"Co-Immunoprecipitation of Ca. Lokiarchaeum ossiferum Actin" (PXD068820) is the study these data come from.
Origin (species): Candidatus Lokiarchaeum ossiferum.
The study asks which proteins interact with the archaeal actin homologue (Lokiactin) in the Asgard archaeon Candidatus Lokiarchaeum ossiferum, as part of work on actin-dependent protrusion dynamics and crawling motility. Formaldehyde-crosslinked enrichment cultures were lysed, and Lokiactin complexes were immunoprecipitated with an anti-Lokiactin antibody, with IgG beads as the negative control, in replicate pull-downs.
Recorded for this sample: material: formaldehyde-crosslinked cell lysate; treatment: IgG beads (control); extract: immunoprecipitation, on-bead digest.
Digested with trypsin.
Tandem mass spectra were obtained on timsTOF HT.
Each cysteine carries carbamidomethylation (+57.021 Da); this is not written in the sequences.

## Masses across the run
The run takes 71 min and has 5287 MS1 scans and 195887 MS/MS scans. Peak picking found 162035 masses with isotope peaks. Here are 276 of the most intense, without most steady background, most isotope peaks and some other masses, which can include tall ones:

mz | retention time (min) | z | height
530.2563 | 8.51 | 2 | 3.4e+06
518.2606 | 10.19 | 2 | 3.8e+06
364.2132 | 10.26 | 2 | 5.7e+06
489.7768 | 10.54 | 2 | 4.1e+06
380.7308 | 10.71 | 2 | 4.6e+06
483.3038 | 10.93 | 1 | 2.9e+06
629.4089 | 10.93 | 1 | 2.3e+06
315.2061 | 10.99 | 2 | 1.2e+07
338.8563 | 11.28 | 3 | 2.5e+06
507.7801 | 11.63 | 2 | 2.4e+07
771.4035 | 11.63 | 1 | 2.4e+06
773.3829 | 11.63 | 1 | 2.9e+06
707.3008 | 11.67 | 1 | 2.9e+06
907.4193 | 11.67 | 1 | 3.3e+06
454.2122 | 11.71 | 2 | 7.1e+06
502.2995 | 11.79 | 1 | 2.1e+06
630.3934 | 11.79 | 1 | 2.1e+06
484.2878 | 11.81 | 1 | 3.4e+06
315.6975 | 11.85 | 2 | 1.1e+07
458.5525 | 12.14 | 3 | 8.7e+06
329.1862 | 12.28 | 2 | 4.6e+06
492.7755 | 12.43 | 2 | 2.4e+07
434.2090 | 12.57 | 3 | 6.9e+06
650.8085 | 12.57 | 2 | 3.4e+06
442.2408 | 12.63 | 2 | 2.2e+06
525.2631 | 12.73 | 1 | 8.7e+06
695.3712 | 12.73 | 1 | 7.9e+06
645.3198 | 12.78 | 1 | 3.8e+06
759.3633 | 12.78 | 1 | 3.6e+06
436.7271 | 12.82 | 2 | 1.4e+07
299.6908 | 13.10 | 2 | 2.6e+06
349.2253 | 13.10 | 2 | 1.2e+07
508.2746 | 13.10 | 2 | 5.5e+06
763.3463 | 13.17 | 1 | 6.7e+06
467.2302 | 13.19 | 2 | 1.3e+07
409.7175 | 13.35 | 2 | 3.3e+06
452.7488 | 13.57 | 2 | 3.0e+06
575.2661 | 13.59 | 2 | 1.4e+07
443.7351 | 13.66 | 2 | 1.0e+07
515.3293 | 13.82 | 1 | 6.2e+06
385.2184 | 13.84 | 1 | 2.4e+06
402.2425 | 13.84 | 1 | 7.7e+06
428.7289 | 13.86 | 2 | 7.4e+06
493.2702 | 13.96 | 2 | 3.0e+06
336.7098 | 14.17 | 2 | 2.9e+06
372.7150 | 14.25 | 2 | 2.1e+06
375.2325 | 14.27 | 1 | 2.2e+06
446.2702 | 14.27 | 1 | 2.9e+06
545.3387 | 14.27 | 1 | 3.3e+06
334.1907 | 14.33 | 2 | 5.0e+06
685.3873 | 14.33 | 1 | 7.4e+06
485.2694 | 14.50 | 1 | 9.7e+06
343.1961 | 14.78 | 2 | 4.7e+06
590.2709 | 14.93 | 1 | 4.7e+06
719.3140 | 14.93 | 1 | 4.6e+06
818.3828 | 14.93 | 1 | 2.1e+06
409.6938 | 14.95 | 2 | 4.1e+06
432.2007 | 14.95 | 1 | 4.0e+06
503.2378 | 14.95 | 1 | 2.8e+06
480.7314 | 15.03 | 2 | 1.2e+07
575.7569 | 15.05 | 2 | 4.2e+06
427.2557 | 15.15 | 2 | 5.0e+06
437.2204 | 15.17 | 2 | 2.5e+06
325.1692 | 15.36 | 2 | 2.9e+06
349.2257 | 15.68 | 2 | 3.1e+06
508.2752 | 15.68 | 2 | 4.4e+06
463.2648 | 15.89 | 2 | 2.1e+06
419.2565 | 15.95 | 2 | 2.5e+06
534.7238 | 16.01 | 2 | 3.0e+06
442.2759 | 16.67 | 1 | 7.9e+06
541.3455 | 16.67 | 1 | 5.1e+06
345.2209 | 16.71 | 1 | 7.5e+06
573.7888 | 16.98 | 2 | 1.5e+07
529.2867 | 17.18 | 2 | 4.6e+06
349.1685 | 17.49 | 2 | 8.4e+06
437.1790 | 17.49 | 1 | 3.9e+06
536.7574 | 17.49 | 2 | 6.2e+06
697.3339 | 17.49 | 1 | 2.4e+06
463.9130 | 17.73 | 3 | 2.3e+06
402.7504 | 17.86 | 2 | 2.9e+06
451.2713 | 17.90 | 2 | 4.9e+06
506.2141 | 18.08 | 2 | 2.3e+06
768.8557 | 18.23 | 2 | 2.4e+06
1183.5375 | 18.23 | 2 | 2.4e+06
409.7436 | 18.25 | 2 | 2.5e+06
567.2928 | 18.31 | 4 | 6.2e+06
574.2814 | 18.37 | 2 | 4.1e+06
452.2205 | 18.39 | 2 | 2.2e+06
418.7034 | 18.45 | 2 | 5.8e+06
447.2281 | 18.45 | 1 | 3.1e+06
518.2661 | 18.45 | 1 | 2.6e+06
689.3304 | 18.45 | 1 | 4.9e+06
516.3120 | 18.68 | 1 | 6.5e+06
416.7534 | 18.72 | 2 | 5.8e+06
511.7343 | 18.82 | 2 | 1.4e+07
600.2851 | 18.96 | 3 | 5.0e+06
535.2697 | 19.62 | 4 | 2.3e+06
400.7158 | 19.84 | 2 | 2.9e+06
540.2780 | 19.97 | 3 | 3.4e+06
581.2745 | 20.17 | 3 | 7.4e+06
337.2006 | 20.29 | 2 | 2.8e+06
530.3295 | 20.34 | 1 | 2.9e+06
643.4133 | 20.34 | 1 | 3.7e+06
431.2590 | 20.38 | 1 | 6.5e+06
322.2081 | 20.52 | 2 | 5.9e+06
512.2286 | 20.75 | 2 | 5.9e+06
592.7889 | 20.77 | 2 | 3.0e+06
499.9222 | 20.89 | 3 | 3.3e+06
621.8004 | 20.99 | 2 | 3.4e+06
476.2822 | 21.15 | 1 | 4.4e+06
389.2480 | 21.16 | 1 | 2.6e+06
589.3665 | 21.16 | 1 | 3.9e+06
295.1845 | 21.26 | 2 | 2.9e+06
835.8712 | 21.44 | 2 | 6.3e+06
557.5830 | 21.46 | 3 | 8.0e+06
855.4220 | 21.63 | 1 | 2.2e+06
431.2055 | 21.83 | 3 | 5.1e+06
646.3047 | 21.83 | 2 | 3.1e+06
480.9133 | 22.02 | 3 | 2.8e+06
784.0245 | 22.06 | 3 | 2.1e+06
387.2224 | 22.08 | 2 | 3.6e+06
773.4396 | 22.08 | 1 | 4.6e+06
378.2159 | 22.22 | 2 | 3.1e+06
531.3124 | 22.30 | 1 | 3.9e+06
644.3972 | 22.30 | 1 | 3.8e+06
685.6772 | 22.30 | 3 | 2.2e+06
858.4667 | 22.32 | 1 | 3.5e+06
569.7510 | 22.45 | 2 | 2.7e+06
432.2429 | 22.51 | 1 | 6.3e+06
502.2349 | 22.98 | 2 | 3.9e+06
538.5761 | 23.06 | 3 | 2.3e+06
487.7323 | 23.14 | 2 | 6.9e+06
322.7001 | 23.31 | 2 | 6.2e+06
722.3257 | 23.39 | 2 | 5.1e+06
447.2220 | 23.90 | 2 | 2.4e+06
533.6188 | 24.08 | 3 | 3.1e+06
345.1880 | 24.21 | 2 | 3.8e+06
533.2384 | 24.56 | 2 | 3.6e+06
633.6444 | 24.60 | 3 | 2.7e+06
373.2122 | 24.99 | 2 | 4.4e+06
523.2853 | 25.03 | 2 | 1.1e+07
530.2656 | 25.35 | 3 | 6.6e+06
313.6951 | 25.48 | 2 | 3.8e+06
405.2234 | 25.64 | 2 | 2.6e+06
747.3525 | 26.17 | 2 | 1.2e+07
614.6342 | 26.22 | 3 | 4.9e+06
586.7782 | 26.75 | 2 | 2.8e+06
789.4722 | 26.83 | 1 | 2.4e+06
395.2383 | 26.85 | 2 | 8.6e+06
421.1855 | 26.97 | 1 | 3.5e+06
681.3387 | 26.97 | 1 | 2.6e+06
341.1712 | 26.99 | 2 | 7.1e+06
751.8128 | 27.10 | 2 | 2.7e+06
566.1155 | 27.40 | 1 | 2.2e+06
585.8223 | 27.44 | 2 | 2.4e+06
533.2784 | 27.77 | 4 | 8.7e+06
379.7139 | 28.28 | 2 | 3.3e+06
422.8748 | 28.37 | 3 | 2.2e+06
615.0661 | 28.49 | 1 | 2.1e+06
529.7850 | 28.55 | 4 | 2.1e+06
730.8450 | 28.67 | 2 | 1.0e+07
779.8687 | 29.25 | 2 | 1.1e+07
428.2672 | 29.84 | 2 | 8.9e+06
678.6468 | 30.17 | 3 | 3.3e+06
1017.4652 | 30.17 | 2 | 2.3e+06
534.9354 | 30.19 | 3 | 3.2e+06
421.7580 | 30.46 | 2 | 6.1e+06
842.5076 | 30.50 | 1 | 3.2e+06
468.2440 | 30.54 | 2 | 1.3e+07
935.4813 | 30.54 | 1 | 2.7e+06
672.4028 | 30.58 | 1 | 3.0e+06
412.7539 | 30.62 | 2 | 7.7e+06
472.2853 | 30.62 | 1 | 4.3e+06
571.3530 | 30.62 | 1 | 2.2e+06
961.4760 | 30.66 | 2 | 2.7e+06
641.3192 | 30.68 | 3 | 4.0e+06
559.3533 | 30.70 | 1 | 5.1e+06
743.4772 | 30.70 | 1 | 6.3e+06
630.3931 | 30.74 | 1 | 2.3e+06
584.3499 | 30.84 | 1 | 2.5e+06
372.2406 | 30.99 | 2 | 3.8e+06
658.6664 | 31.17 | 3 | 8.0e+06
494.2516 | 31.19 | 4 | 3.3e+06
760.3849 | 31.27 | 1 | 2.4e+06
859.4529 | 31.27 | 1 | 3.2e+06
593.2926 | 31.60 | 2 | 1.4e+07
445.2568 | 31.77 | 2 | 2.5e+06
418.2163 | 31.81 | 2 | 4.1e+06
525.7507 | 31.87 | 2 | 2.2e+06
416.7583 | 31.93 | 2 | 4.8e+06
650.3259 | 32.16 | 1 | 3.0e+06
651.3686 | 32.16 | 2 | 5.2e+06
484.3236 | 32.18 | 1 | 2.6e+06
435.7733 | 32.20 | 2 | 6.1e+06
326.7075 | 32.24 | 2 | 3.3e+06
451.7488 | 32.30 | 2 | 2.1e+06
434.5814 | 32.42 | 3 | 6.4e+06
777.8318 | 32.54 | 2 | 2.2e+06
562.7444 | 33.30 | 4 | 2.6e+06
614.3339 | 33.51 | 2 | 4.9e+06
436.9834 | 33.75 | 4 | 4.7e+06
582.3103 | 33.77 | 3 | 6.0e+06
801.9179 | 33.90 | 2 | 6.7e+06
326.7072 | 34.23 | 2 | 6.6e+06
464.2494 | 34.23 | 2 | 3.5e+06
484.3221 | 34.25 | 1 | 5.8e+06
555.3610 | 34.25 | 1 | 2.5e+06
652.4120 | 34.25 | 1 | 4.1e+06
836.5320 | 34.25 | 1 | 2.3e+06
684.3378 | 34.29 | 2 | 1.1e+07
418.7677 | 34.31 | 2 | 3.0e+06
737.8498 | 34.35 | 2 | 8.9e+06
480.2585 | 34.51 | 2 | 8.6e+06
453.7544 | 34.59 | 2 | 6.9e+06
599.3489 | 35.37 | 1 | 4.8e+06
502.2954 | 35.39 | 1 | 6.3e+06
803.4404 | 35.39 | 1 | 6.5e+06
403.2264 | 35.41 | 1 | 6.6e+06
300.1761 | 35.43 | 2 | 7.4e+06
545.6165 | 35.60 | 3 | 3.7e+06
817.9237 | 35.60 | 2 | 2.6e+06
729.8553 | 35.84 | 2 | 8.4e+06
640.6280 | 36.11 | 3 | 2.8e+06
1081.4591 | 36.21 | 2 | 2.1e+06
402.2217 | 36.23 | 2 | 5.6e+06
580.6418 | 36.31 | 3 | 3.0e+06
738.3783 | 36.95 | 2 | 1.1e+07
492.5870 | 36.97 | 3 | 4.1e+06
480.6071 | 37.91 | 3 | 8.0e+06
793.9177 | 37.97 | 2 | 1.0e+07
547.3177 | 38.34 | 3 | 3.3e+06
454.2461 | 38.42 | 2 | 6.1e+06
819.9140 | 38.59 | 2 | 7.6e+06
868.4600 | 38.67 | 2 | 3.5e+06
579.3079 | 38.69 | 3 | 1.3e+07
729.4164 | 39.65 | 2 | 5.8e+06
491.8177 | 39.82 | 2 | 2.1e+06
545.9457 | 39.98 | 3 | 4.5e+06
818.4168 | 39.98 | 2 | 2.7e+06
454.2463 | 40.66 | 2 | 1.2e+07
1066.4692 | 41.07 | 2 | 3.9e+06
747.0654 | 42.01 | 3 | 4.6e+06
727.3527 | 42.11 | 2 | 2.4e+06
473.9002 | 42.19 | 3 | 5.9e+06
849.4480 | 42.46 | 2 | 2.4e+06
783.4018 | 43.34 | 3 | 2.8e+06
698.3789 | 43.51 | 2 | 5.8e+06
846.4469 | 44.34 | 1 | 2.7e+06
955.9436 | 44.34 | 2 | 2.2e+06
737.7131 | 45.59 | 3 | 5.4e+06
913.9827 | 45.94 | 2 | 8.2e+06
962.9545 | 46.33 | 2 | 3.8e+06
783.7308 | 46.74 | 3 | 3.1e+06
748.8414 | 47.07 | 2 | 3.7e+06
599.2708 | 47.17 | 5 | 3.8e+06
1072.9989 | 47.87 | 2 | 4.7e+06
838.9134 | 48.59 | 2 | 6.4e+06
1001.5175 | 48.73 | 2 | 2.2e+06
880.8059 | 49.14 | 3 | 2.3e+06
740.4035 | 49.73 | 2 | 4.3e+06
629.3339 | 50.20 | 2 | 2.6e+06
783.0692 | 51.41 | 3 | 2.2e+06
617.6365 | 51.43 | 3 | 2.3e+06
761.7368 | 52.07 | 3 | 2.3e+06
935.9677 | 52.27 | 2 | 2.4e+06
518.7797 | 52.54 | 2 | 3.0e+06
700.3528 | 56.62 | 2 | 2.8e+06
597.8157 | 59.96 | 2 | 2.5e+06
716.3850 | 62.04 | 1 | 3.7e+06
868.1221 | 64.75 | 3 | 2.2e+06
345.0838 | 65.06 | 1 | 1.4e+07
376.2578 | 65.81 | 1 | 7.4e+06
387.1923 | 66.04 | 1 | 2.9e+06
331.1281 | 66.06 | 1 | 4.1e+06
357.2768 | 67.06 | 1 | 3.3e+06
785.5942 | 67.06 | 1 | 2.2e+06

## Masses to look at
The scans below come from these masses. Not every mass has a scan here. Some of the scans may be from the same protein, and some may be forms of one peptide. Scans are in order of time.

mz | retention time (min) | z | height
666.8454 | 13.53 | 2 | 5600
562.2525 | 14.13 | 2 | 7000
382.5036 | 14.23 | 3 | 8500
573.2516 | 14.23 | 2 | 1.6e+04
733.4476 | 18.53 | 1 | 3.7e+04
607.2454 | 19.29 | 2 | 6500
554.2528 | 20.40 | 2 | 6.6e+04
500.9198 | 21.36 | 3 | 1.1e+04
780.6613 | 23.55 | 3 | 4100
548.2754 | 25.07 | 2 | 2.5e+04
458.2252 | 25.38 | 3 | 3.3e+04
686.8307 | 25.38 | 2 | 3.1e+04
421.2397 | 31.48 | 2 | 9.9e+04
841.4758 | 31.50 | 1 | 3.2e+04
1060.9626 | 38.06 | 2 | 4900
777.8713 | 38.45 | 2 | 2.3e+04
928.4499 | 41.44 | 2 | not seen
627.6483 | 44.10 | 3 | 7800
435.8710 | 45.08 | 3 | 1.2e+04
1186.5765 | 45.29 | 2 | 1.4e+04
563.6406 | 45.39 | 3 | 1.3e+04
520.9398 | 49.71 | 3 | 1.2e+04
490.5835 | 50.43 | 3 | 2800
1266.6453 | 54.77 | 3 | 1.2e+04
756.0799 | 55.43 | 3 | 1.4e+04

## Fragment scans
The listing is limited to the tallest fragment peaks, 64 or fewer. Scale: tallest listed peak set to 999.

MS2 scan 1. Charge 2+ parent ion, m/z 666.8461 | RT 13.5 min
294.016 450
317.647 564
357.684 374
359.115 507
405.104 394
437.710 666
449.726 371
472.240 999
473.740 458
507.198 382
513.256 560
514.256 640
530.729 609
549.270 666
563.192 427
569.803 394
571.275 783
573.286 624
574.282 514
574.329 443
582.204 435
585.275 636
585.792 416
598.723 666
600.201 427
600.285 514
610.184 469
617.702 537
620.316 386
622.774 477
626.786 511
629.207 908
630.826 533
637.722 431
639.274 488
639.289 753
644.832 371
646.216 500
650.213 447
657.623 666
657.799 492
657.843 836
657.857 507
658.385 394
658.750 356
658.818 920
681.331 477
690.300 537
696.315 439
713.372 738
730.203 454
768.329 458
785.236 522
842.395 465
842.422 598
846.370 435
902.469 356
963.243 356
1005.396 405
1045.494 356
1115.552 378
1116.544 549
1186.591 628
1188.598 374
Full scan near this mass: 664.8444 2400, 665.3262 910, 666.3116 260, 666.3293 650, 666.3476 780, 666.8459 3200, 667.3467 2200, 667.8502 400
Annotated peaks:
  472.240 b8++
  514.256 b9-NH3++
  549.270 b10-H2O++
  585.275 b11-NH3++
  600.285 b5+
  620.316 y6+
  657.843 parent-H2O++
  713.372 b6+
  842.422 b7+
  1115.552 b10+
  1186.591 b11+
Top candidate: RSNNQIETTAAK
How sure: very strong, 99%

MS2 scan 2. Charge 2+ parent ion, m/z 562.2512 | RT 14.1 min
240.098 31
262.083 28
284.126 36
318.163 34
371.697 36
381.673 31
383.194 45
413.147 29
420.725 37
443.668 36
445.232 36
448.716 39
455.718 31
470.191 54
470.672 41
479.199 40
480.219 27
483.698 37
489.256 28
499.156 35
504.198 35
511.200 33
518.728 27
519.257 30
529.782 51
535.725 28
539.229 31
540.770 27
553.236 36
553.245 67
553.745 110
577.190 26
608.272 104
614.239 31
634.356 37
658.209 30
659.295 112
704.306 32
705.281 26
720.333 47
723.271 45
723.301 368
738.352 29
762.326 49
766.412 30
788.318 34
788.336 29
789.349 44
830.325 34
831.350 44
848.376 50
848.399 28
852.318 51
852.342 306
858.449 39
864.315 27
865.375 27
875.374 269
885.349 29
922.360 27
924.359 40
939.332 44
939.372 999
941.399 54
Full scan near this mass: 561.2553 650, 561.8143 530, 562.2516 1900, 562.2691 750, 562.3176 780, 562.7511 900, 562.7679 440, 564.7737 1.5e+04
Annotated peaks:
  383.194 b4-H2O+
  470.191 y8++
  553.245 parent-H2O++
  608.272 y5+
  723.301 y6+
  852.342 y7+
  875.374 y8-CH4SO+
  939.372 y8+
Top candidate: ALSEDNAM(+15.99)EK
How sure: strong, 90%

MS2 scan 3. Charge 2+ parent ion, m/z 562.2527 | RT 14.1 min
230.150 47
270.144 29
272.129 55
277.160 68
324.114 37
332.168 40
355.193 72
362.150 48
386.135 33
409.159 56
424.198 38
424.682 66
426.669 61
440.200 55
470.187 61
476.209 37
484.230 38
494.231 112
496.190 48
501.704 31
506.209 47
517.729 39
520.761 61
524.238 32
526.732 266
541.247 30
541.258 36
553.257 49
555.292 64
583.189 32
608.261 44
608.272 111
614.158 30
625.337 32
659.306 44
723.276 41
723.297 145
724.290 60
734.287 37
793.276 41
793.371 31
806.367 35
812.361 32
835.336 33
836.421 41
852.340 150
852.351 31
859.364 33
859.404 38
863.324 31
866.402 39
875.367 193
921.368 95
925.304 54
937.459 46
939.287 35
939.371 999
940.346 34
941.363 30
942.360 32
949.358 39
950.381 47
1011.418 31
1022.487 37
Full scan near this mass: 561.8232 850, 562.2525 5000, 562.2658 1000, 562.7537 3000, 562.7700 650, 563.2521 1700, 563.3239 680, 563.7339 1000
Same precursor as scan 2 and at about the same time. The peaks in common include scan 2's y5+, y6+, y7+, y8+ and y8++.
Annotated peaks:
  362.150 y6++
  426.669 y7++
  470.187 y8++
  476.209 y4-H2O+
  494.231 y4+
  517.729 y9-H2O++
  526.732 y9++
  608.272 y5+
  723.297 y6+
  852.340 y7+
  875.367 y8-CH4SO+
  921.368 y8-H2O+
  939.371 y8+
Top candidate: ALSEDNAM(+15.99)EK
How sure: very strong, 99%

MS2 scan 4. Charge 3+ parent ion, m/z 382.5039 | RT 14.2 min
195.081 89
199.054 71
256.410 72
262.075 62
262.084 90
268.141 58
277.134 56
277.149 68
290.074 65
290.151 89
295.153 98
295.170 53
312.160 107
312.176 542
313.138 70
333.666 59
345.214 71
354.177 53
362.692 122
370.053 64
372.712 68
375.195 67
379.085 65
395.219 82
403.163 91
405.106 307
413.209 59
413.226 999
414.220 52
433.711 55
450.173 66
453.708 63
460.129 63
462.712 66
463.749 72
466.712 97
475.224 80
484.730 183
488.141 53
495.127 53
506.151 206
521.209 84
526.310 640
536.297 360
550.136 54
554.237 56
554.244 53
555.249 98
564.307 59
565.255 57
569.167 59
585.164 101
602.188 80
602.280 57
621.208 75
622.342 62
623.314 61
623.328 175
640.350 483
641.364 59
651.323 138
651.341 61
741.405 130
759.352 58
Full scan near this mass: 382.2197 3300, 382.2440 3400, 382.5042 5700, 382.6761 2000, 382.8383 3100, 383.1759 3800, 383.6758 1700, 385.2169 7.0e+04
Annotated peaks:
  262.084 a2+
  295.153 y2-NH3+
  312.176 y2+
  362.692 y6-NH3++
  395.219 y3-H2O+
  405.106 b3+
  413.226 y3+
  484.730 y8-NH3++
  488.141 b4-H2O+
  506.151 b4+
  526.310 y4+
  602.188 b5-H2O+
  622.342 y5-H2O+
  623.328 y5-NH3+
  640.350 y5+
  741.405 y6+
Top candidate: CEDTNLTHR
How sure: very strong, 99%

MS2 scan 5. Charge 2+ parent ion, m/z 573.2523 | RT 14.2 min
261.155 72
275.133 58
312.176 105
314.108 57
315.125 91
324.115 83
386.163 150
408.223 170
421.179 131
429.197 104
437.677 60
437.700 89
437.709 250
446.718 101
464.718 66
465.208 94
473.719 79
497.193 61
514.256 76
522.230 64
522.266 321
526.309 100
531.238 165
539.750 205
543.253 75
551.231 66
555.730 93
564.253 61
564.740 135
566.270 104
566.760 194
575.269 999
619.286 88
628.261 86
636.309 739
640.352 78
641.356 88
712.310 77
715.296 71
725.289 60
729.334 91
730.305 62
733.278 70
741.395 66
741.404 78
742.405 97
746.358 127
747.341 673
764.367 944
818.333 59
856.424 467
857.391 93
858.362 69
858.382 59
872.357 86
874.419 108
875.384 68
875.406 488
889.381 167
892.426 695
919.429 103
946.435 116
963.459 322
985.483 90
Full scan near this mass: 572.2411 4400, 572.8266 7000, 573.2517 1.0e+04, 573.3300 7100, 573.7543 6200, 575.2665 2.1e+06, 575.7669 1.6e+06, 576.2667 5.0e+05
The same neutral mass as scan 4, in a different charge state and at about the same time. Shared peaks include that scan's y2+, y4+, y5+ and y6+.
Annotated peaks:
  312.176 y2+
  526.309 y4+
  564.253 parent-H2O++
  564.740 parent-NH3++
  640.352 y5+
  733.278 b6+
  741.404 y6+
  856.424 y7+
  985.483 y8+
Top candidate: CEDTNLTHR
How sure: strong, 90%

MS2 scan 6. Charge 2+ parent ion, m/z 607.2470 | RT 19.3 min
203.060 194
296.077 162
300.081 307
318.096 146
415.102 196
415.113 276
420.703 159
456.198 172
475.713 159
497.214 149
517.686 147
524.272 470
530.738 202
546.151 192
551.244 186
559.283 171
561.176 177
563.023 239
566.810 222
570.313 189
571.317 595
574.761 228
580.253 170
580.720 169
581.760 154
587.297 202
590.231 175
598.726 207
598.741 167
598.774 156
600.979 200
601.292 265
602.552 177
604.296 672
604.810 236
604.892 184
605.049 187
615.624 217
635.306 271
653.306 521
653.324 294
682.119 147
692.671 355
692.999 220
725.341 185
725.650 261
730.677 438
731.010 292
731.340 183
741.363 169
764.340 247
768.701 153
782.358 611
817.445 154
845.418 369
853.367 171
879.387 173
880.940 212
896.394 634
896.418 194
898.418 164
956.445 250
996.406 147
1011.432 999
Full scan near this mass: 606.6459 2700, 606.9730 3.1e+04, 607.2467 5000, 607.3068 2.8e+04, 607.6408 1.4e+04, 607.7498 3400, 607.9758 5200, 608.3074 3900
Annotated peaks:
  300.081 b3-H2O+
  318.096 b3+
  415.113 b4-NH3+
  497.214 y8-H2O++
  524.272 y4+
  561.176 b5+
  598.726 parent-NH3++
  635.306 y5-H2O+
  653.306 y5+
  764.340 y6-H2O+
  782.358 y6+
  879.387 y7-NH3+
  896.394 y7+
  1011.432 y8+
Top candidate: SDDNEETFEK
How sure: very strong, 99%

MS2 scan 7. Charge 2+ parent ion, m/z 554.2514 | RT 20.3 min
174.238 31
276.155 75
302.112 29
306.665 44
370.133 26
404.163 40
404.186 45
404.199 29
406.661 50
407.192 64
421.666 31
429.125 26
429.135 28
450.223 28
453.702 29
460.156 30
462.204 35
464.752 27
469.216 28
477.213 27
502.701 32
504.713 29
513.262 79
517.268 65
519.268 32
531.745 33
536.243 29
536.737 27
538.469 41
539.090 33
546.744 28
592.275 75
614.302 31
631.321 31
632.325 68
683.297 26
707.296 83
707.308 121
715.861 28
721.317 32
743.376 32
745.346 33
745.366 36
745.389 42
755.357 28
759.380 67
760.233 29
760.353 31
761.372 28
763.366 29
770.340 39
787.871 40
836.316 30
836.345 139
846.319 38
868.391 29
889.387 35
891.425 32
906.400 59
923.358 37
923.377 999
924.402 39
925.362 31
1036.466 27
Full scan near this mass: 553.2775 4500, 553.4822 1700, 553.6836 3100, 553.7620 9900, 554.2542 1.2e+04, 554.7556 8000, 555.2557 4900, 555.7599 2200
Against scan 2, the neutral mass is about 16.00 Da lighter. Moved by the same mass: that scan's y5+ to 592.275, y6+ to 707.308, y7+ to 836.345, y8+ to 923.377.
Annotated peaks:
  276.155 y2+
  407.192 y3+
  592.275 y5+
  683.297 b7-H2O+
  707.308 y6+
  836.345 y7+
  923.377 y8+
  1036.466 y9+
Top candidate: ALSEDNAMEK
How sure: very strong, 99%

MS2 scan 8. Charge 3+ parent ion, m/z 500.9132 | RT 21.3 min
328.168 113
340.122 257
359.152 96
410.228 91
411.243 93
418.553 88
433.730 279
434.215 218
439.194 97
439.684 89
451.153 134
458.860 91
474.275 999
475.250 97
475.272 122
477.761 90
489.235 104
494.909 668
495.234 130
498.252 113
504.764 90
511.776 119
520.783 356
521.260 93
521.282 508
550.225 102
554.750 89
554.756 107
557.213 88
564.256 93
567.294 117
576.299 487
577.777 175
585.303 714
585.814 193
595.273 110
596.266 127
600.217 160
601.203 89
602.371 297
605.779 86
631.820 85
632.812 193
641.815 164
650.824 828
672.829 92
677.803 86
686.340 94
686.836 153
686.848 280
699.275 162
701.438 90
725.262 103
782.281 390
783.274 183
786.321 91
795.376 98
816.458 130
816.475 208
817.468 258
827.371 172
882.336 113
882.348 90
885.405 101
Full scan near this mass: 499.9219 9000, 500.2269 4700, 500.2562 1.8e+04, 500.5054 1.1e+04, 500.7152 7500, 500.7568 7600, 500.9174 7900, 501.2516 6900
Annotated peaks:
  328.168 PMV internal
  434.215 y11+++
  439.194 SHDV internal
  474.275 y4+
  494.909 parent-H2O+++
  495.234 parent-NH3+++
  511.776 y9-H2O++
  520.783 y9++
  576.299 y10-H2O++
  585.303 y10++
  602.371 y5+
  641.815 y11-H2O++
  650.824 y11++
  686.340 y12++
  686.836 y12++ isotope
  701.438 y6+
  782.281 b7-H2O+
  816.458 y7+
Top candidate: EAMESHDVKPMVK
How sure: very strong, 99%

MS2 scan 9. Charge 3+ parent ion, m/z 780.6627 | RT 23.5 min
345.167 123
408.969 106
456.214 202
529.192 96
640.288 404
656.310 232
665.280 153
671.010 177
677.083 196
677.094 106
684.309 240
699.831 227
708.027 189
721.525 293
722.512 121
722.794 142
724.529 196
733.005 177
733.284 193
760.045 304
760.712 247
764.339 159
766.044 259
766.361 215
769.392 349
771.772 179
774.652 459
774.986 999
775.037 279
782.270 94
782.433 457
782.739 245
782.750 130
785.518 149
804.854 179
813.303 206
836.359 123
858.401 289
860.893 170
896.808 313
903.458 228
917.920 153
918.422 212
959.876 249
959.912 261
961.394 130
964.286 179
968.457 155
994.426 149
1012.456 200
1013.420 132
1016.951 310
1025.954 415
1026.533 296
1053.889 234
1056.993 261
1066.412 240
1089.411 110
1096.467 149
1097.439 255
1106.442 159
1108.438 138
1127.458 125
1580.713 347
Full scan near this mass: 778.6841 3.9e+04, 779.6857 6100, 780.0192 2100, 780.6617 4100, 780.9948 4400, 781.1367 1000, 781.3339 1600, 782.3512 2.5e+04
Annotated peaks:
  665.280 b11++
  684.309 y17+++
  722.794 b12++
  733.284 b6+
  774.986 parent-NH3+++
  860.893 y14++
  917.920 y15++
  918.422 y15++ isotope
  1016.951 y17-H2O++
  1025.954 y17++
  1097.439 b18++
  1108.438 y9-H2O+
Top candidate: CEDTNLTHRSDDNEETFEK
How sure: strong, 90%

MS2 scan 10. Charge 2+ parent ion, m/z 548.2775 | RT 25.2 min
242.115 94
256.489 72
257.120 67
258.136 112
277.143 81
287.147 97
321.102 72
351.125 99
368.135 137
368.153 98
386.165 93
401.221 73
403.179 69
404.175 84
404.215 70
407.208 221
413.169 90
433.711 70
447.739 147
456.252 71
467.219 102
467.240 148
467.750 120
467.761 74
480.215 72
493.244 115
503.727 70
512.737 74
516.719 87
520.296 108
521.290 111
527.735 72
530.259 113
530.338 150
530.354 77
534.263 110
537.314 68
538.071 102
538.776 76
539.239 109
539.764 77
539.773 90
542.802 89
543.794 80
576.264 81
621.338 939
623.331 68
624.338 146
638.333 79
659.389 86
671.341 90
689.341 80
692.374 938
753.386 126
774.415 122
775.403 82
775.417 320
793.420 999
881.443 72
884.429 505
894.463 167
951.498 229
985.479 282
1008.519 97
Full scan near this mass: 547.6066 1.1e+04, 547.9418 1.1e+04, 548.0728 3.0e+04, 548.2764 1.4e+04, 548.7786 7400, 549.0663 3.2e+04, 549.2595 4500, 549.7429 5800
Annotated peaks:
  386.165 b5-H2O+
  404.175 b5+
  407.208 y3+
  447.739 y8++
  467.240 y9-H2O++
  520.296 y4+
  539.764 parent-NH3++
  576.264 b7+
  621.338 y5+
  671.341 b8-H2O+
  689.341 b8+
  692.374 y6+
  775.417 y7-H2O+
  793.420 y7+
  894.463 y8+
  951.498 y9+
  1008.519 y10+
Top candidate: SGGTTATLMTR
How sure: very strong, 99%

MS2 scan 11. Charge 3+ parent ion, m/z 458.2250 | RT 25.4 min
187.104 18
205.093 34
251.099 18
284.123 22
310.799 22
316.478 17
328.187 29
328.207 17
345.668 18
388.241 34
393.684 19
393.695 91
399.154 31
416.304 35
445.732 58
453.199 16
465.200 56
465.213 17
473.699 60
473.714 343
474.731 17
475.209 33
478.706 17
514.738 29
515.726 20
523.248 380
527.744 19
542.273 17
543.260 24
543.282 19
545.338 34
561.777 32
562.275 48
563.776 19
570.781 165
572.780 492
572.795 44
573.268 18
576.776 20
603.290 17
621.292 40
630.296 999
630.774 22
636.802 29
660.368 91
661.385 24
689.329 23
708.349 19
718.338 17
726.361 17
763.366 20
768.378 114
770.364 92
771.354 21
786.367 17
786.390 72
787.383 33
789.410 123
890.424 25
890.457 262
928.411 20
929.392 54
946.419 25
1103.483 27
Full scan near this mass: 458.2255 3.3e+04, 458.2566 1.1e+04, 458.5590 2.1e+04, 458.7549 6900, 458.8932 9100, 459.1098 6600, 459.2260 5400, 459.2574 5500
Annotated peaks:
  445.732 y7++
  545.338 y4+
  561.777 y9-H2O++
  570.781 y9++
  660.368 y5+
  789.410 y6+
  890.457 y7+
Top candidate: TMSYTEDELRK
How sure: strong, 90%

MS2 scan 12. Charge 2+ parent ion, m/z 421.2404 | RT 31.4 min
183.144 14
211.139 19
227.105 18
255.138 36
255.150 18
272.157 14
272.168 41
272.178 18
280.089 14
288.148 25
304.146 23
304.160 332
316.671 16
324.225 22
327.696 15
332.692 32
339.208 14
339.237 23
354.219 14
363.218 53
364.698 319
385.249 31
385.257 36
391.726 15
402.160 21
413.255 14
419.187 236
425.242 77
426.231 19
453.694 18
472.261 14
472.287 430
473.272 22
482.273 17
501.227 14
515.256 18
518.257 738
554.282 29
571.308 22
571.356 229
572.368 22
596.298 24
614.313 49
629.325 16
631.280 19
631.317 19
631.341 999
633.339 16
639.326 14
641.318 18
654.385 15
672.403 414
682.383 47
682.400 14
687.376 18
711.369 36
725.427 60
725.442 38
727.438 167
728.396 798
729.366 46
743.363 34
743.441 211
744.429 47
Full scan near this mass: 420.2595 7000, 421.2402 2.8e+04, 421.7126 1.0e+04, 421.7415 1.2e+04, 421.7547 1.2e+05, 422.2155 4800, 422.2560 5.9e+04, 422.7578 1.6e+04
Annotated peaks:
  304.160 y2+
  324.225 b3+
  364.698 y6++
  402.160 y3-NH3+
  419.187 y3+
  425.242 PLVD internal
  501.227 y4-NH3+
  518.257 y4+
  554.282 PLVDE internal
  614.313 y5-NH3+
  631.341 y5+
  711.369 y6-NH3+
  728.396 y6+
Top candidate: IPLVDER
How sure: very strong, 99%
Looks chimeric with: VATVSLPR/2 at m/z 421.76, with y2+ 272.168, y3+ 385.257, y4+ 472.287, y5+ 571.356, y6+ 672.403, y7+ 743.441

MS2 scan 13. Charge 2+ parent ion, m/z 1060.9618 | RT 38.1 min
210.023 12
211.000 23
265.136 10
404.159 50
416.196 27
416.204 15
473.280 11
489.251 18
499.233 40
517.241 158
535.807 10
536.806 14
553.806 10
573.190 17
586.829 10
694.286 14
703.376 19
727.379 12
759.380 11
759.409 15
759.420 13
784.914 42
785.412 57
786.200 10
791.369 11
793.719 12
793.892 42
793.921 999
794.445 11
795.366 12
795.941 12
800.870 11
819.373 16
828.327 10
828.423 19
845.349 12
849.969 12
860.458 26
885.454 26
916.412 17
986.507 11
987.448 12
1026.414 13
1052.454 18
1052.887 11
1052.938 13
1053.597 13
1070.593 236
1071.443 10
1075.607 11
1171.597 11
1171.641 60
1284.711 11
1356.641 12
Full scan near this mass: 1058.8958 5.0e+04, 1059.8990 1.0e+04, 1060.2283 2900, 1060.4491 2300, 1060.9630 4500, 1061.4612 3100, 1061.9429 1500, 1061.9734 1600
Annotated peaks: none made
Top candidate: unassigned

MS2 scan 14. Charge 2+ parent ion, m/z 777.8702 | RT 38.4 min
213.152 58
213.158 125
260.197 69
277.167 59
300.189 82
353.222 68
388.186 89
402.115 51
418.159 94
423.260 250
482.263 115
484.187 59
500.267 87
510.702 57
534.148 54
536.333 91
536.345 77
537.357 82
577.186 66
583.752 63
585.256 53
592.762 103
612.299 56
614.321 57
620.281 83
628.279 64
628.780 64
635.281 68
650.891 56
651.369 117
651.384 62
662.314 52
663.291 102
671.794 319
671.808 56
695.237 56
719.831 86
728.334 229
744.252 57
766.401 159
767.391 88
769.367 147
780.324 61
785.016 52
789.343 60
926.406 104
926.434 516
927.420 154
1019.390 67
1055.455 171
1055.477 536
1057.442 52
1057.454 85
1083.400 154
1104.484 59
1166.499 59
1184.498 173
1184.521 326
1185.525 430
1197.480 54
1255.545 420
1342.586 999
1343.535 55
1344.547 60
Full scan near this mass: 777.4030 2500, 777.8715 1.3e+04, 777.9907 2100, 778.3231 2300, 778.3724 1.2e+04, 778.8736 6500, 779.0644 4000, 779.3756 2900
Annotated peaks:
  213.158 b2+
  260.197 y2+
  300.189 b3+
  353.222 b4-H2O+
  423.260 y3+
  482.263 b5-H2O+
  500.267 b5+
  534.148 EECD internal
  536.345 y4+
  583.752 y9-H2O++
  592.762 y9++
  628.279 y10++
  628.780 y10++ isotope
  651.369 y5+
  663.291 y11-NH3++
  671.794 y11++
  719.831 y12-NH3++
  728.334 y12++
  766.401 y6+
  769.367 parent-NH3++
  789.343 b7+
  926.434 y7+
  1019.390 b9+
  1055.477 y8+
  1166.499 y9-H2O+
  1184.521 y9+
  1185.525 y9+ isotope
  1255.545 y10+
  1342.586 y11+
Top candidate: VISAEECDDLYIK
How sure: very strong, 99%

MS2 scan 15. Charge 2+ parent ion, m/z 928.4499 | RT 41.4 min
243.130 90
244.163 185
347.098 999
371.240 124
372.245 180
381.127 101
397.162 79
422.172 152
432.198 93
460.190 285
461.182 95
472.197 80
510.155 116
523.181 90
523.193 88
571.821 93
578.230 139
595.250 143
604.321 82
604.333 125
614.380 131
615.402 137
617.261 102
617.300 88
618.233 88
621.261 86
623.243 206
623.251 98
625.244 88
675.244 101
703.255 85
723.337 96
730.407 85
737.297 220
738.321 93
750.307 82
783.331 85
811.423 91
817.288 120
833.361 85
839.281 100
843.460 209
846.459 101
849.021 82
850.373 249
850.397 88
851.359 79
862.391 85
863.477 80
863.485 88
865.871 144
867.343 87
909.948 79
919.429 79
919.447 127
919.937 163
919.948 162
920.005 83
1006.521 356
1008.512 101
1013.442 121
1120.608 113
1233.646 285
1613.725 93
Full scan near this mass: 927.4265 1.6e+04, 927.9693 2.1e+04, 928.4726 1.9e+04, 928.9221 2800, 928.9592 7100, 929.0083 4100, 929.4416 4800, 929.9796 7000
Annotated peaks:
  244.163 y2+
  347.098 b3+
  460.190 b4+
  614.380 y5+
  623.251 b5+
  737.297 b6+
  811.423 y13-NH3++
  833.361 b7-NH3+
  843.460 y7+
  850.373 b7+
  919.447 parent-H2O++
  919.937 parent-NH3++
  919.948 parent-H2O++ isotope
  1006.521 y8+
  1013.442 b8+
  1233.646 y10+
Top candidate: CGEIYNIYNDELKPK
How sure: very strong, 99%

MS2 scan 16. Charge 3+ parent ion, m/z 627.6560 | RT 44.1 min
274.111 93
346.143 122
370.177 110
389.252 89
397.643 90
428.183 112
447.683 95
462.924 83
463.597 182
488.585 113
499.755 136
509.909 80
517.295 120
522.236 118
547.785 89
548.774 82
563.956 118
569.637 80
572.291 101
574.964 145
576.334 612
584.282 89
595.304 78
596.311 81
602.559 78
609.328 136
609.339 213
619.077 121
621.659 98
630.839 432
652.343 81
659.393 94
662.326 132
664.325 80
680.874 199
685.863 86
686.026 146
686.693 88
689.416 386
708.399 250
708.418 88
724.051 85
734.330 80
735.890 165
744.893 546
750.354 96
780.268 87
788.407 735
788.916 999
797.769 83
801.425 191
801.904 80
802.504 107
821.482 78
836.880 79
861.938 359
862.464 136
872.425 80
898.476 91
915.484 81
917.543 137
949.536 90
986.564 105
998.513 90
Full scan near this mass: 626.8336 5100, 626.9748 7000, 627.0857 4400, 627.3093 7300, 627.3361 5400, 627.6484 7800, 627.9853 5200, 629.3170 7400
Annotated peaks:
  389.252 y3+
  574.964 y15+++
  609.339 y5+
  621.659 parent-H2O+++
  630.839 y11++
  708.399 y6+
  735.890 y13-H2O++
  744.893 y13++
  788.407 y14++
  821.482 y7+
  861.938 y15++
  949.536 y8+
Top candidate: SAFSEVSSHQLVGYTLR
How sure: very strong, 99%

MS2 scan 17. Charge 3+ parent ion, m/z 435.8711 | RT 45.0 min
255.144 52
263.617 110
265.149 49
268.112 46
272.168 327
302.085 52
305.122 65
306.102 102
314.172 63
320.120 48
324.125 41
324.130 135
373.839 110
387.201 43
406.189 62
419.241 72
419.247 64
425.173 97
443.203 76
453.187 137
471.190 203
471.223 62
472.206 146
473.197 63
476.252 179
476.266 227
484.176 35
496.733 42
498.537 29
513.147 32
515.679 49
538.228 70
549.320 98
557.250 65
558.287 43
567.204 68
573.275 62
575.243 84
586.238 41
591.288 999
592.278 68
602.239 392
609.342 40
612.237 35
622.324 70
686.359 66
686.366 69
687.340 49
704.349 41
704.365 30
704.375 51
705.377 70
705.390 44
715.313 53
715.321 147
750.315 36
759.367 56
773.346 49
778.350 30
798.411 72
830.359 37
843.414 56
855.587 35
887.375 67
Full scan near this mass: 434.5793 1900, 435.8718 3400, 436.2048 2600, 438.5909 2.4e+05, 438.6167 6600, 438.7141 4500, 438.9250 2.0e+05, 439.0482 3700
Annotated peaks:
  255.144 y2-NH3+
  272.168 y2+
  324.130 b3+
  419.241 y3+
  443.203 a4+
  453.187 b4-H2O+
  471.190 b4+
  473.197 HGFM internal
  476.266 y4+
  557.250 b10-H2O++
  573.275 y5-H2O+
  591.288 y5+
  602.239 b5+
  686.359 y6-H2O+
  687.340 y6-NH3+
  704.375 y6+
  715.321 b6+
  830.359 b7+
  887.375 b8+
Top candidate: EHGFMLDGFPR
How sure: very strong, 99%

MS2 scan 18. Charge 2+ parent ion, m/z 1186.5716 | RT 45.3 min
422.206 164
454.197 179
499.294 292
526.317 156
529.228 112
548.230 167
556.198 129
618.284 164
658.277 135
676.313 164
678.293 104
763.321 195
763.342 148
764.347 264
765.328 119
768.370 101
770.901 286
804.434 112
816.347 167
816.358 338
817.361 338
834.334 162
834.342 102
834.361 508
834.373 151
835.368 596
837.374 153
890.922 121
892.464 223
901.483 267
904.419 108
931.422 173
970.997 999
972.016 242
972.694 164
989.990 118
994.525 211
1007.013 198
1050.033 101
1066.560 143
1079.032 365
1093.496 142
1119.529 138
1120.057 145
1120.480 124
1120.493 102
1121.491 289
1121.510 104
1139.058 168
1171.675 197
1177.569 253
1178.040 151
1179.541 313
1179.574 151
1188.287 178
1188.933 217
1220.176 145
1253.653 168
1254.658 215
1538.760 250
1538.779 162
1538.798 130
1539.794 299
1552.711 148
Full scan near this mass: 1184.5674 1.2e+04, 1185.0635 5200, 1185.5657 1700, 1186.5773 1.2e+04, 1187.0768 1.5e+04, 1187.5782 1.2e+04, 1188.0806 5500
Annotated peaks:
  499.294 y5+
  529.228 b6+
  658.277 b7-H2O+
  763.321 b8+
  804.434 y8+
  816.358 b9-H2O+
  817.361 b9-H2O+ isotope
  834.361 b9+
  901.483 y9+
  931.422 b10+
  970.997 y20++
  1050.033 y22++
  1177.569 parent-H2O++
  1178.040 parent-NH3++
  1253.653 y13+
  1254.658 y13+ isotope
  1538.779 y16+
  1539.794 y16+ isotope
Top candidate: SEGSAPFSAPSTPSPAPFSAPSAPK
How sure: strong, 90%

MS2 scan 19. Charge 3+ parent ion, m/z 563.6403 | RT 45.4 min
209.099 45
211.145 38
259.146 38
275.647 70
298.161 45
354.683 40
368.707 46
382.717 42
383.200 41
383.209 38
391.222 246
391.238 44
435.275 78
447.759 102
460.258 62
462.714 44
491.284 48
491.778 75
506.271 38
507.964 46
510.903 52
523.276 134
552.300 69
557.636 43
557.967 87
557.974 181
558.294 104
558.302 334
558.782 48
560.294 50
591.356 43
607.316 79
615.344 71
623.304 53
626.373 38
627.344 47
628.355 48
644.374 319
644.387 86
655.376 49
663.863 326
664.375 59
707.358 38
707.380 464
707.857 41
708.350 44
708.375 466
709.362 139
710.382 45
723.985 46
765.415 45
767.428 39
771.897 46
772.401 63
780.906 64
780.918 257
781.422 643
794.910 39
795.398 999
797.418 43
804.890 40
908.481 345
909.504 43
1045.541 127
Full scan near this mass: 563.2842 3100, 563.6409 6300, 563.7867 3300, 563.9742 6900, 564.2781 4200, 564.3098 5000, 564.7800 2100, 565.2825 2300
Annotated peaks:
  211.145 PI internal
  259.146 b2-NH3+
  354.683 y6++
  391.222 b7++
  435.275 y3+
  447.759 b8++
  460.258 b4+
  491.284 b9++
  523.276 y9++
  557.636 parent-H2O+++
  557.967 parent-NH3+++
  558.782 y10++
  607.316 y5+
  615.344 y11++
  626.373 b6-H2O+
  627.344 b6-NH3+
  644.374 b6+
  663.863 y12++
  707.380 y13++
  708.375 y6+
  771.897 y14-H2O++
  772.401 y14-NH3++
  780.918 y14++
  781.422 b7+
  795.398 y7+
  908.481 y8+
  1045.541 y9+
Top candidate: KFSPIAHISTGDLFR
How sure: very strong, 99%

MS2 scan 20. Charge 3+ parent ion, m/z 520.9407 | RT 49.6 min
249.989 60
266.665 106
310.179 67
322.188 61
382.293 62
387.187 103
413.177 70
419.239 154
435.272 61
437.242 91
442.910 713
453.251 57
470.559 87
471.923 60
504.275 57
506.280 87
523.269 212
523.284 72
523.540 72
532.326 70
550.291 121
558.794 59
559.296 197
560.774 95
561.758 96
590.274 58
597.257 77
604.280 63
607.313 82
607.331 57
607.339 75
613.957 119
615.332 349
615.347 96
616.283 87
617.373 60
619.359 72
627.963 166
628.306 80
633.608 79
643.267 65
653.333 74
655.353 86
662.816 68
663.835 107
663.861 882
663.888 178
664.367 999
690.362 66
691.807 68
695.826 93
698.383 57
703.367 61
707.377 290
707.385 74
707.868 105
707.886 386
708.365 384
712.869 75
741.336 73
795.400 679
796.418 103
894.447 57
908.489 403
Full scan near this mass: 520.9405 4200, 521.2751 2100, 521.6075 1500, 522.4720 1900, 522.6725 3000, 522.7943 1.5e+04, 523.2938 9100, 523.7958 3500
Against scan 19, this peptide measures about 128.10 Da lighter. Recurring here: scan 19's y6+, y7+, y8+, y9++, y10++, y11++, y12++ and y13++. Moved by the same mass: scan 19's b7+ to 653.333 (b6+ here).
Annotated peaks:
  322.188 y2+
  387.187 TGDL internal
  419.239 PIAH internal
  435.272 y3+
  442.910 y12+++
  471.923 y13+++
  523.269 y9++
  532.326 PIAHI internal
  550.291 y4+
  558.794 y10++
  607.313 y5+
  615.332 y11++
  619.359 PIAHIS internal
  653.333 b6+
  655.353 y12-NH3++
  663.861 y12++
  664.367 y12++ isotope
  690.362 y6-H2O+
  698.383 y13-H2O++
  707.377 y13++
  708.365 y6+
  795.400 y7+
  908.489 y8+
Top candidate: FSPIAHISTGDLFR
How sure: very strong, 99%

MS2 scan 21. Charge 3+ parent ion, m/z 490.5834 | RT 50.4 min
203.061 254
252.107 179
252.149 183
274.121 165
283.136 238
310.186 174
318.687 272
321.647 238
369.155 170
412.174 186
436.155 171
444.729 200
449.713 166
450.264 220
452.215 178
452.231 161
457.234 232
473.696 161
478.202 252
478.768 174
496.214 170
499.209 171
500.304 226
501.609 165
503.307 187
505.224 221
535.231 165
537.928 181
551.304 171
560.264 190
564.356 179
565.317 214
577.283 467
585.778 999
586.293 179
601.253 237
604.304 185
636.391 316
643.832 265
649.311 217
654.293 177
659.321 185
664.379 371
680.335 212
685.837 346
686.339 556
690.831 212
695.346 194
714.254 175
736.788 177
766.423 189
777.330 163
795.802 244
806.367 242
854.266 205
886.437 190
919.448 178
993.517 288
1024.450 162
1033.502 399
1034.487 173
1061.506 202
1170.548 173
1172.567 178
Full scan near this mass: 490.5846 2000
Annotated peaks:
  457.234 y3+
  585.778 y9++
  604.304 y4+
  664.379 b6+
  685.837 y11++
  686.339 y11++ isotope
  806.367 y6+
  919.448 y7+
  1033.502 y8+
  1170.548 y9+
Top candidate: VSIHNLSDFFYK
How sure: very strong, 99%

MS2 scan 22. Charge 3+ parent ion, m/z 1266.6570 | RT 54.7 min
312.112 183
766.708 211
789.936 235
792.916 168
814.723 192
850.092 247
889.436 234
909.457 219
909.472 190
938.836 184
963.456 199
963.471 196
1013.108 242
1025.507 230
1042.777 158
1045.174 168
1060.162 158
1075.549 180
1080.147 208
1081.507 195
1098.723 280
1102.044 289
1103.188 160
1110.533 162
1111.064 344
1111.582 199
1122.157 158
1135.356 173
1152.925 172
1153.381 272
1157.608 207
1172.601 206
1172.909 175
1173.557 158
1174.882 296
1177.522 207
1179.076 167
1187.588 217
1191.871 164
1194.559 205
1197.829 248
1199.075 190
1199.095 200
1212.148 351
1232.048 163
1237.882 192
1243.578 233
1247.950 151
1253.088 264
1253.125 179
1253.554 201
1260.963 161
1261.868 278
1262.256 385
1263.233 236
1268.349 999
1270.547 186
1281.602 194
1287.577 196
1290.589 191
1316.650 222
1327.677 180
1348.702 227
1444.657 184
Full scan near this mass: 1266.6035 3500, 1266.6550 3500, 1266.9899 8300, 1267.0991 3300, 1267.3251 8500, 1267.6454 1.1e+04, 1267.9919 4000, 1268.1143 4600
Annotated peaks: none made
Top candidate: no reliable match

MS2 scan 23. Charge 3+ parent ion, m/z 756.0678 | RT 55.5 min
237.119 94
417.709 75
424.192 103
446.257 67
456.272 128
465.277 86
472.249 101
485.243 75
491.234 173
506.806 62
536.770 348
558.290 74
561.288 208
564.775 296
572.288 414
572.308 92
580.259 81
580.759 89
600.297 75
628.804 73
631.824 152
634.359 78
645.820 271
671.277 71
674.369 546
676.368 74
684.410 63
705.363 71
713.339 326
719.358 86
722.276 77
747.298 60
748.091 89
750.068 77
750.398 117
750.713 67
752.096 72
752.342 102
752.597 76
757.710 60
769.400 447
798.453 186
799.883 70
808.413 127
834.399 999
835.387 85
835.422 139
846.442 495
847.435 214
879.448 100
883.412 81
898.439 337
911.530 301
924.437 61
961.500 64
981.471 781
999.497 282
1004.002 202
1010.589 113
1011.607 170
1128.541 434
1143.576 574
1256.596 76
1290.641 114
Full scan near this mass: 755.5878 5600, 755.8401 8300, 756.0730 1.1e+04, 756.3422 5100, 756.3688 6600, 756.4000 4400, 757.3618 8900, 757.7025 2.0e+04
Annotated peaks:
  456.272 b8++
  485.243 y3+
  491.234 y8-H2O++
  564.775 y9++
  628.804 y10++
  634.359 b11++
  676.368 b12-NH3++
  750.068 parent-H2O+++
  750.398 parent-NH3+++
  769.400 y6+
  798.453 b7+
  799.883 y13-NH3++
  808.413 y13++
  898.439 y7+
  911.530 b8+
  981.471 y8-H2O+
  999.497 y8+
  1010.589 b9+
  1128.541 y9+
  1256.596 y10+
Top candidate: NIKPPTFLVQETEGNIFYR
How sure: very strong, 99%

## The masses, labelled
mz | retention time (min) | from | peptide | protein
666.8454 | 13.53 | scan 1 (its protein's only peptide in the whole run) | RSNNQIETTAAK | gatD (rests on one peptide)
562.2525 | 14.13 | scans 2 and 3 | ALSEDNAM(+15.99)EK | 50S ribosomal protein L18Ae (A0ABY6HQP1)
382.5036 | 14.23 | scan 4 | CEDTNLTHR | adk
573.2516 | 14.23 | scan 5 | CEDTNLTHR | adk
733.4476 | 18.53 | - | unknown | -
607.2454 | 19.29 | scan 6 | SDDNEETFEK | adk
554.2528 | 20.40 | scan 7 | ALSEDNAMEK | 50S ribosomal protein L18Ae (A0ABY6HQP1)
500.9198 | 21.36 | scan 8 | EAMESHDVKPMVK | 3-ketoacyl-CoA thiolase (A0ABY6HRK5)
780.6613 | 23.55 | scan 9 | CEDTNLTHRSDDNEETFEK | adk
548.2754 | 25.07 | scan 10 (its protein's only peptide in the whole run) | SGGTTATLMTR | rpl2 (rests on one peptide)
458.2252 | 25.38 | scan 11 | TMSYTEDELRK | adk
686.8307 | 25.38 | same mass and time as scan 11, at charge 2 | TMSYTEDELRK | adk
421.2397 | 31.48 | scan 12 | IPLVDER | Uncharacterized protein (A0ABY6HL61)
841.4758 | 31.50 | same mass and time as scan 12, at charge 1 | IPLVDER | Uncharacterized protein (A0ABY6HL61)
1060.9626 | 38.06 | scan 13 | unknown | -
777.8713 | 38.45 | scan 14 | VISAEECDDLYIK | 50S ribosomal protein L18Ae (A0ABY6HQP1)
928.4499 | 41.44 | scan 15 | CGEIYNIYNDELKPK | adk
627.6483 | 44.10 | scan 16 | SAFSEVSSHQLVGYTLR | 3-ketoacyl-CoA thiolase (A0ABY6HRK5)
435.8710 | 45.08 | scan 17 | EHGFMLDGFPR | adk
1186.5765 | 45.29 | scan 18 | SEGSAPFSAPSTPSPAPFSAPSAPK | GTP-binding protein (A0ABY6HUZ5)
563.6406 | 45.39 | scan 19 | KFSPIAHISTGDLFR | adk
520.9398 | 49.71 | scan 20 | FSPIAHISTGDLFR | adk
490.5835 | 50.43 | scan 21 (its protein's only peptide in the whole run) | VSIHNLSDFFYK | Peptidase S8/S53 domain-containing protein (A0ABY6HSE8) (rests on one peptide)
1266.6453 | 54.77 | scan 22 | unknown | -
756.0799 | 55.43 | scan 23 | NIKPPTFLVQETEGNIFYR | 3-ketoacyl-CoA thiolase (A0ABY6HRK5)

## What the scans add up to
- Scans 2, 3, 7 and 14: 2 peptides of 50S ribosomal protein L18Ae (NEF87_001166, A0ABY6HQP1). These scans cover residues 30-39 and 61-73 of its 78 residues.
- Scans 4, 5, 6, 9, 11, 15, 17, 19 and 20: 8 peptides of Adenylate kinase (adk, A0ABY6HNS1). These scans cover residues 23-37, 80-90, 130-144, 152-170 and 201-211 of its 215 residues.
- Scans 8, 16 and 23: 3 peptides of 3-ketoacyl-CoA thiolase (NEF87_002423, A0ABY6HRK5). These scans cover residues 27-43, 142-160 and 304-316 of its 436 residues.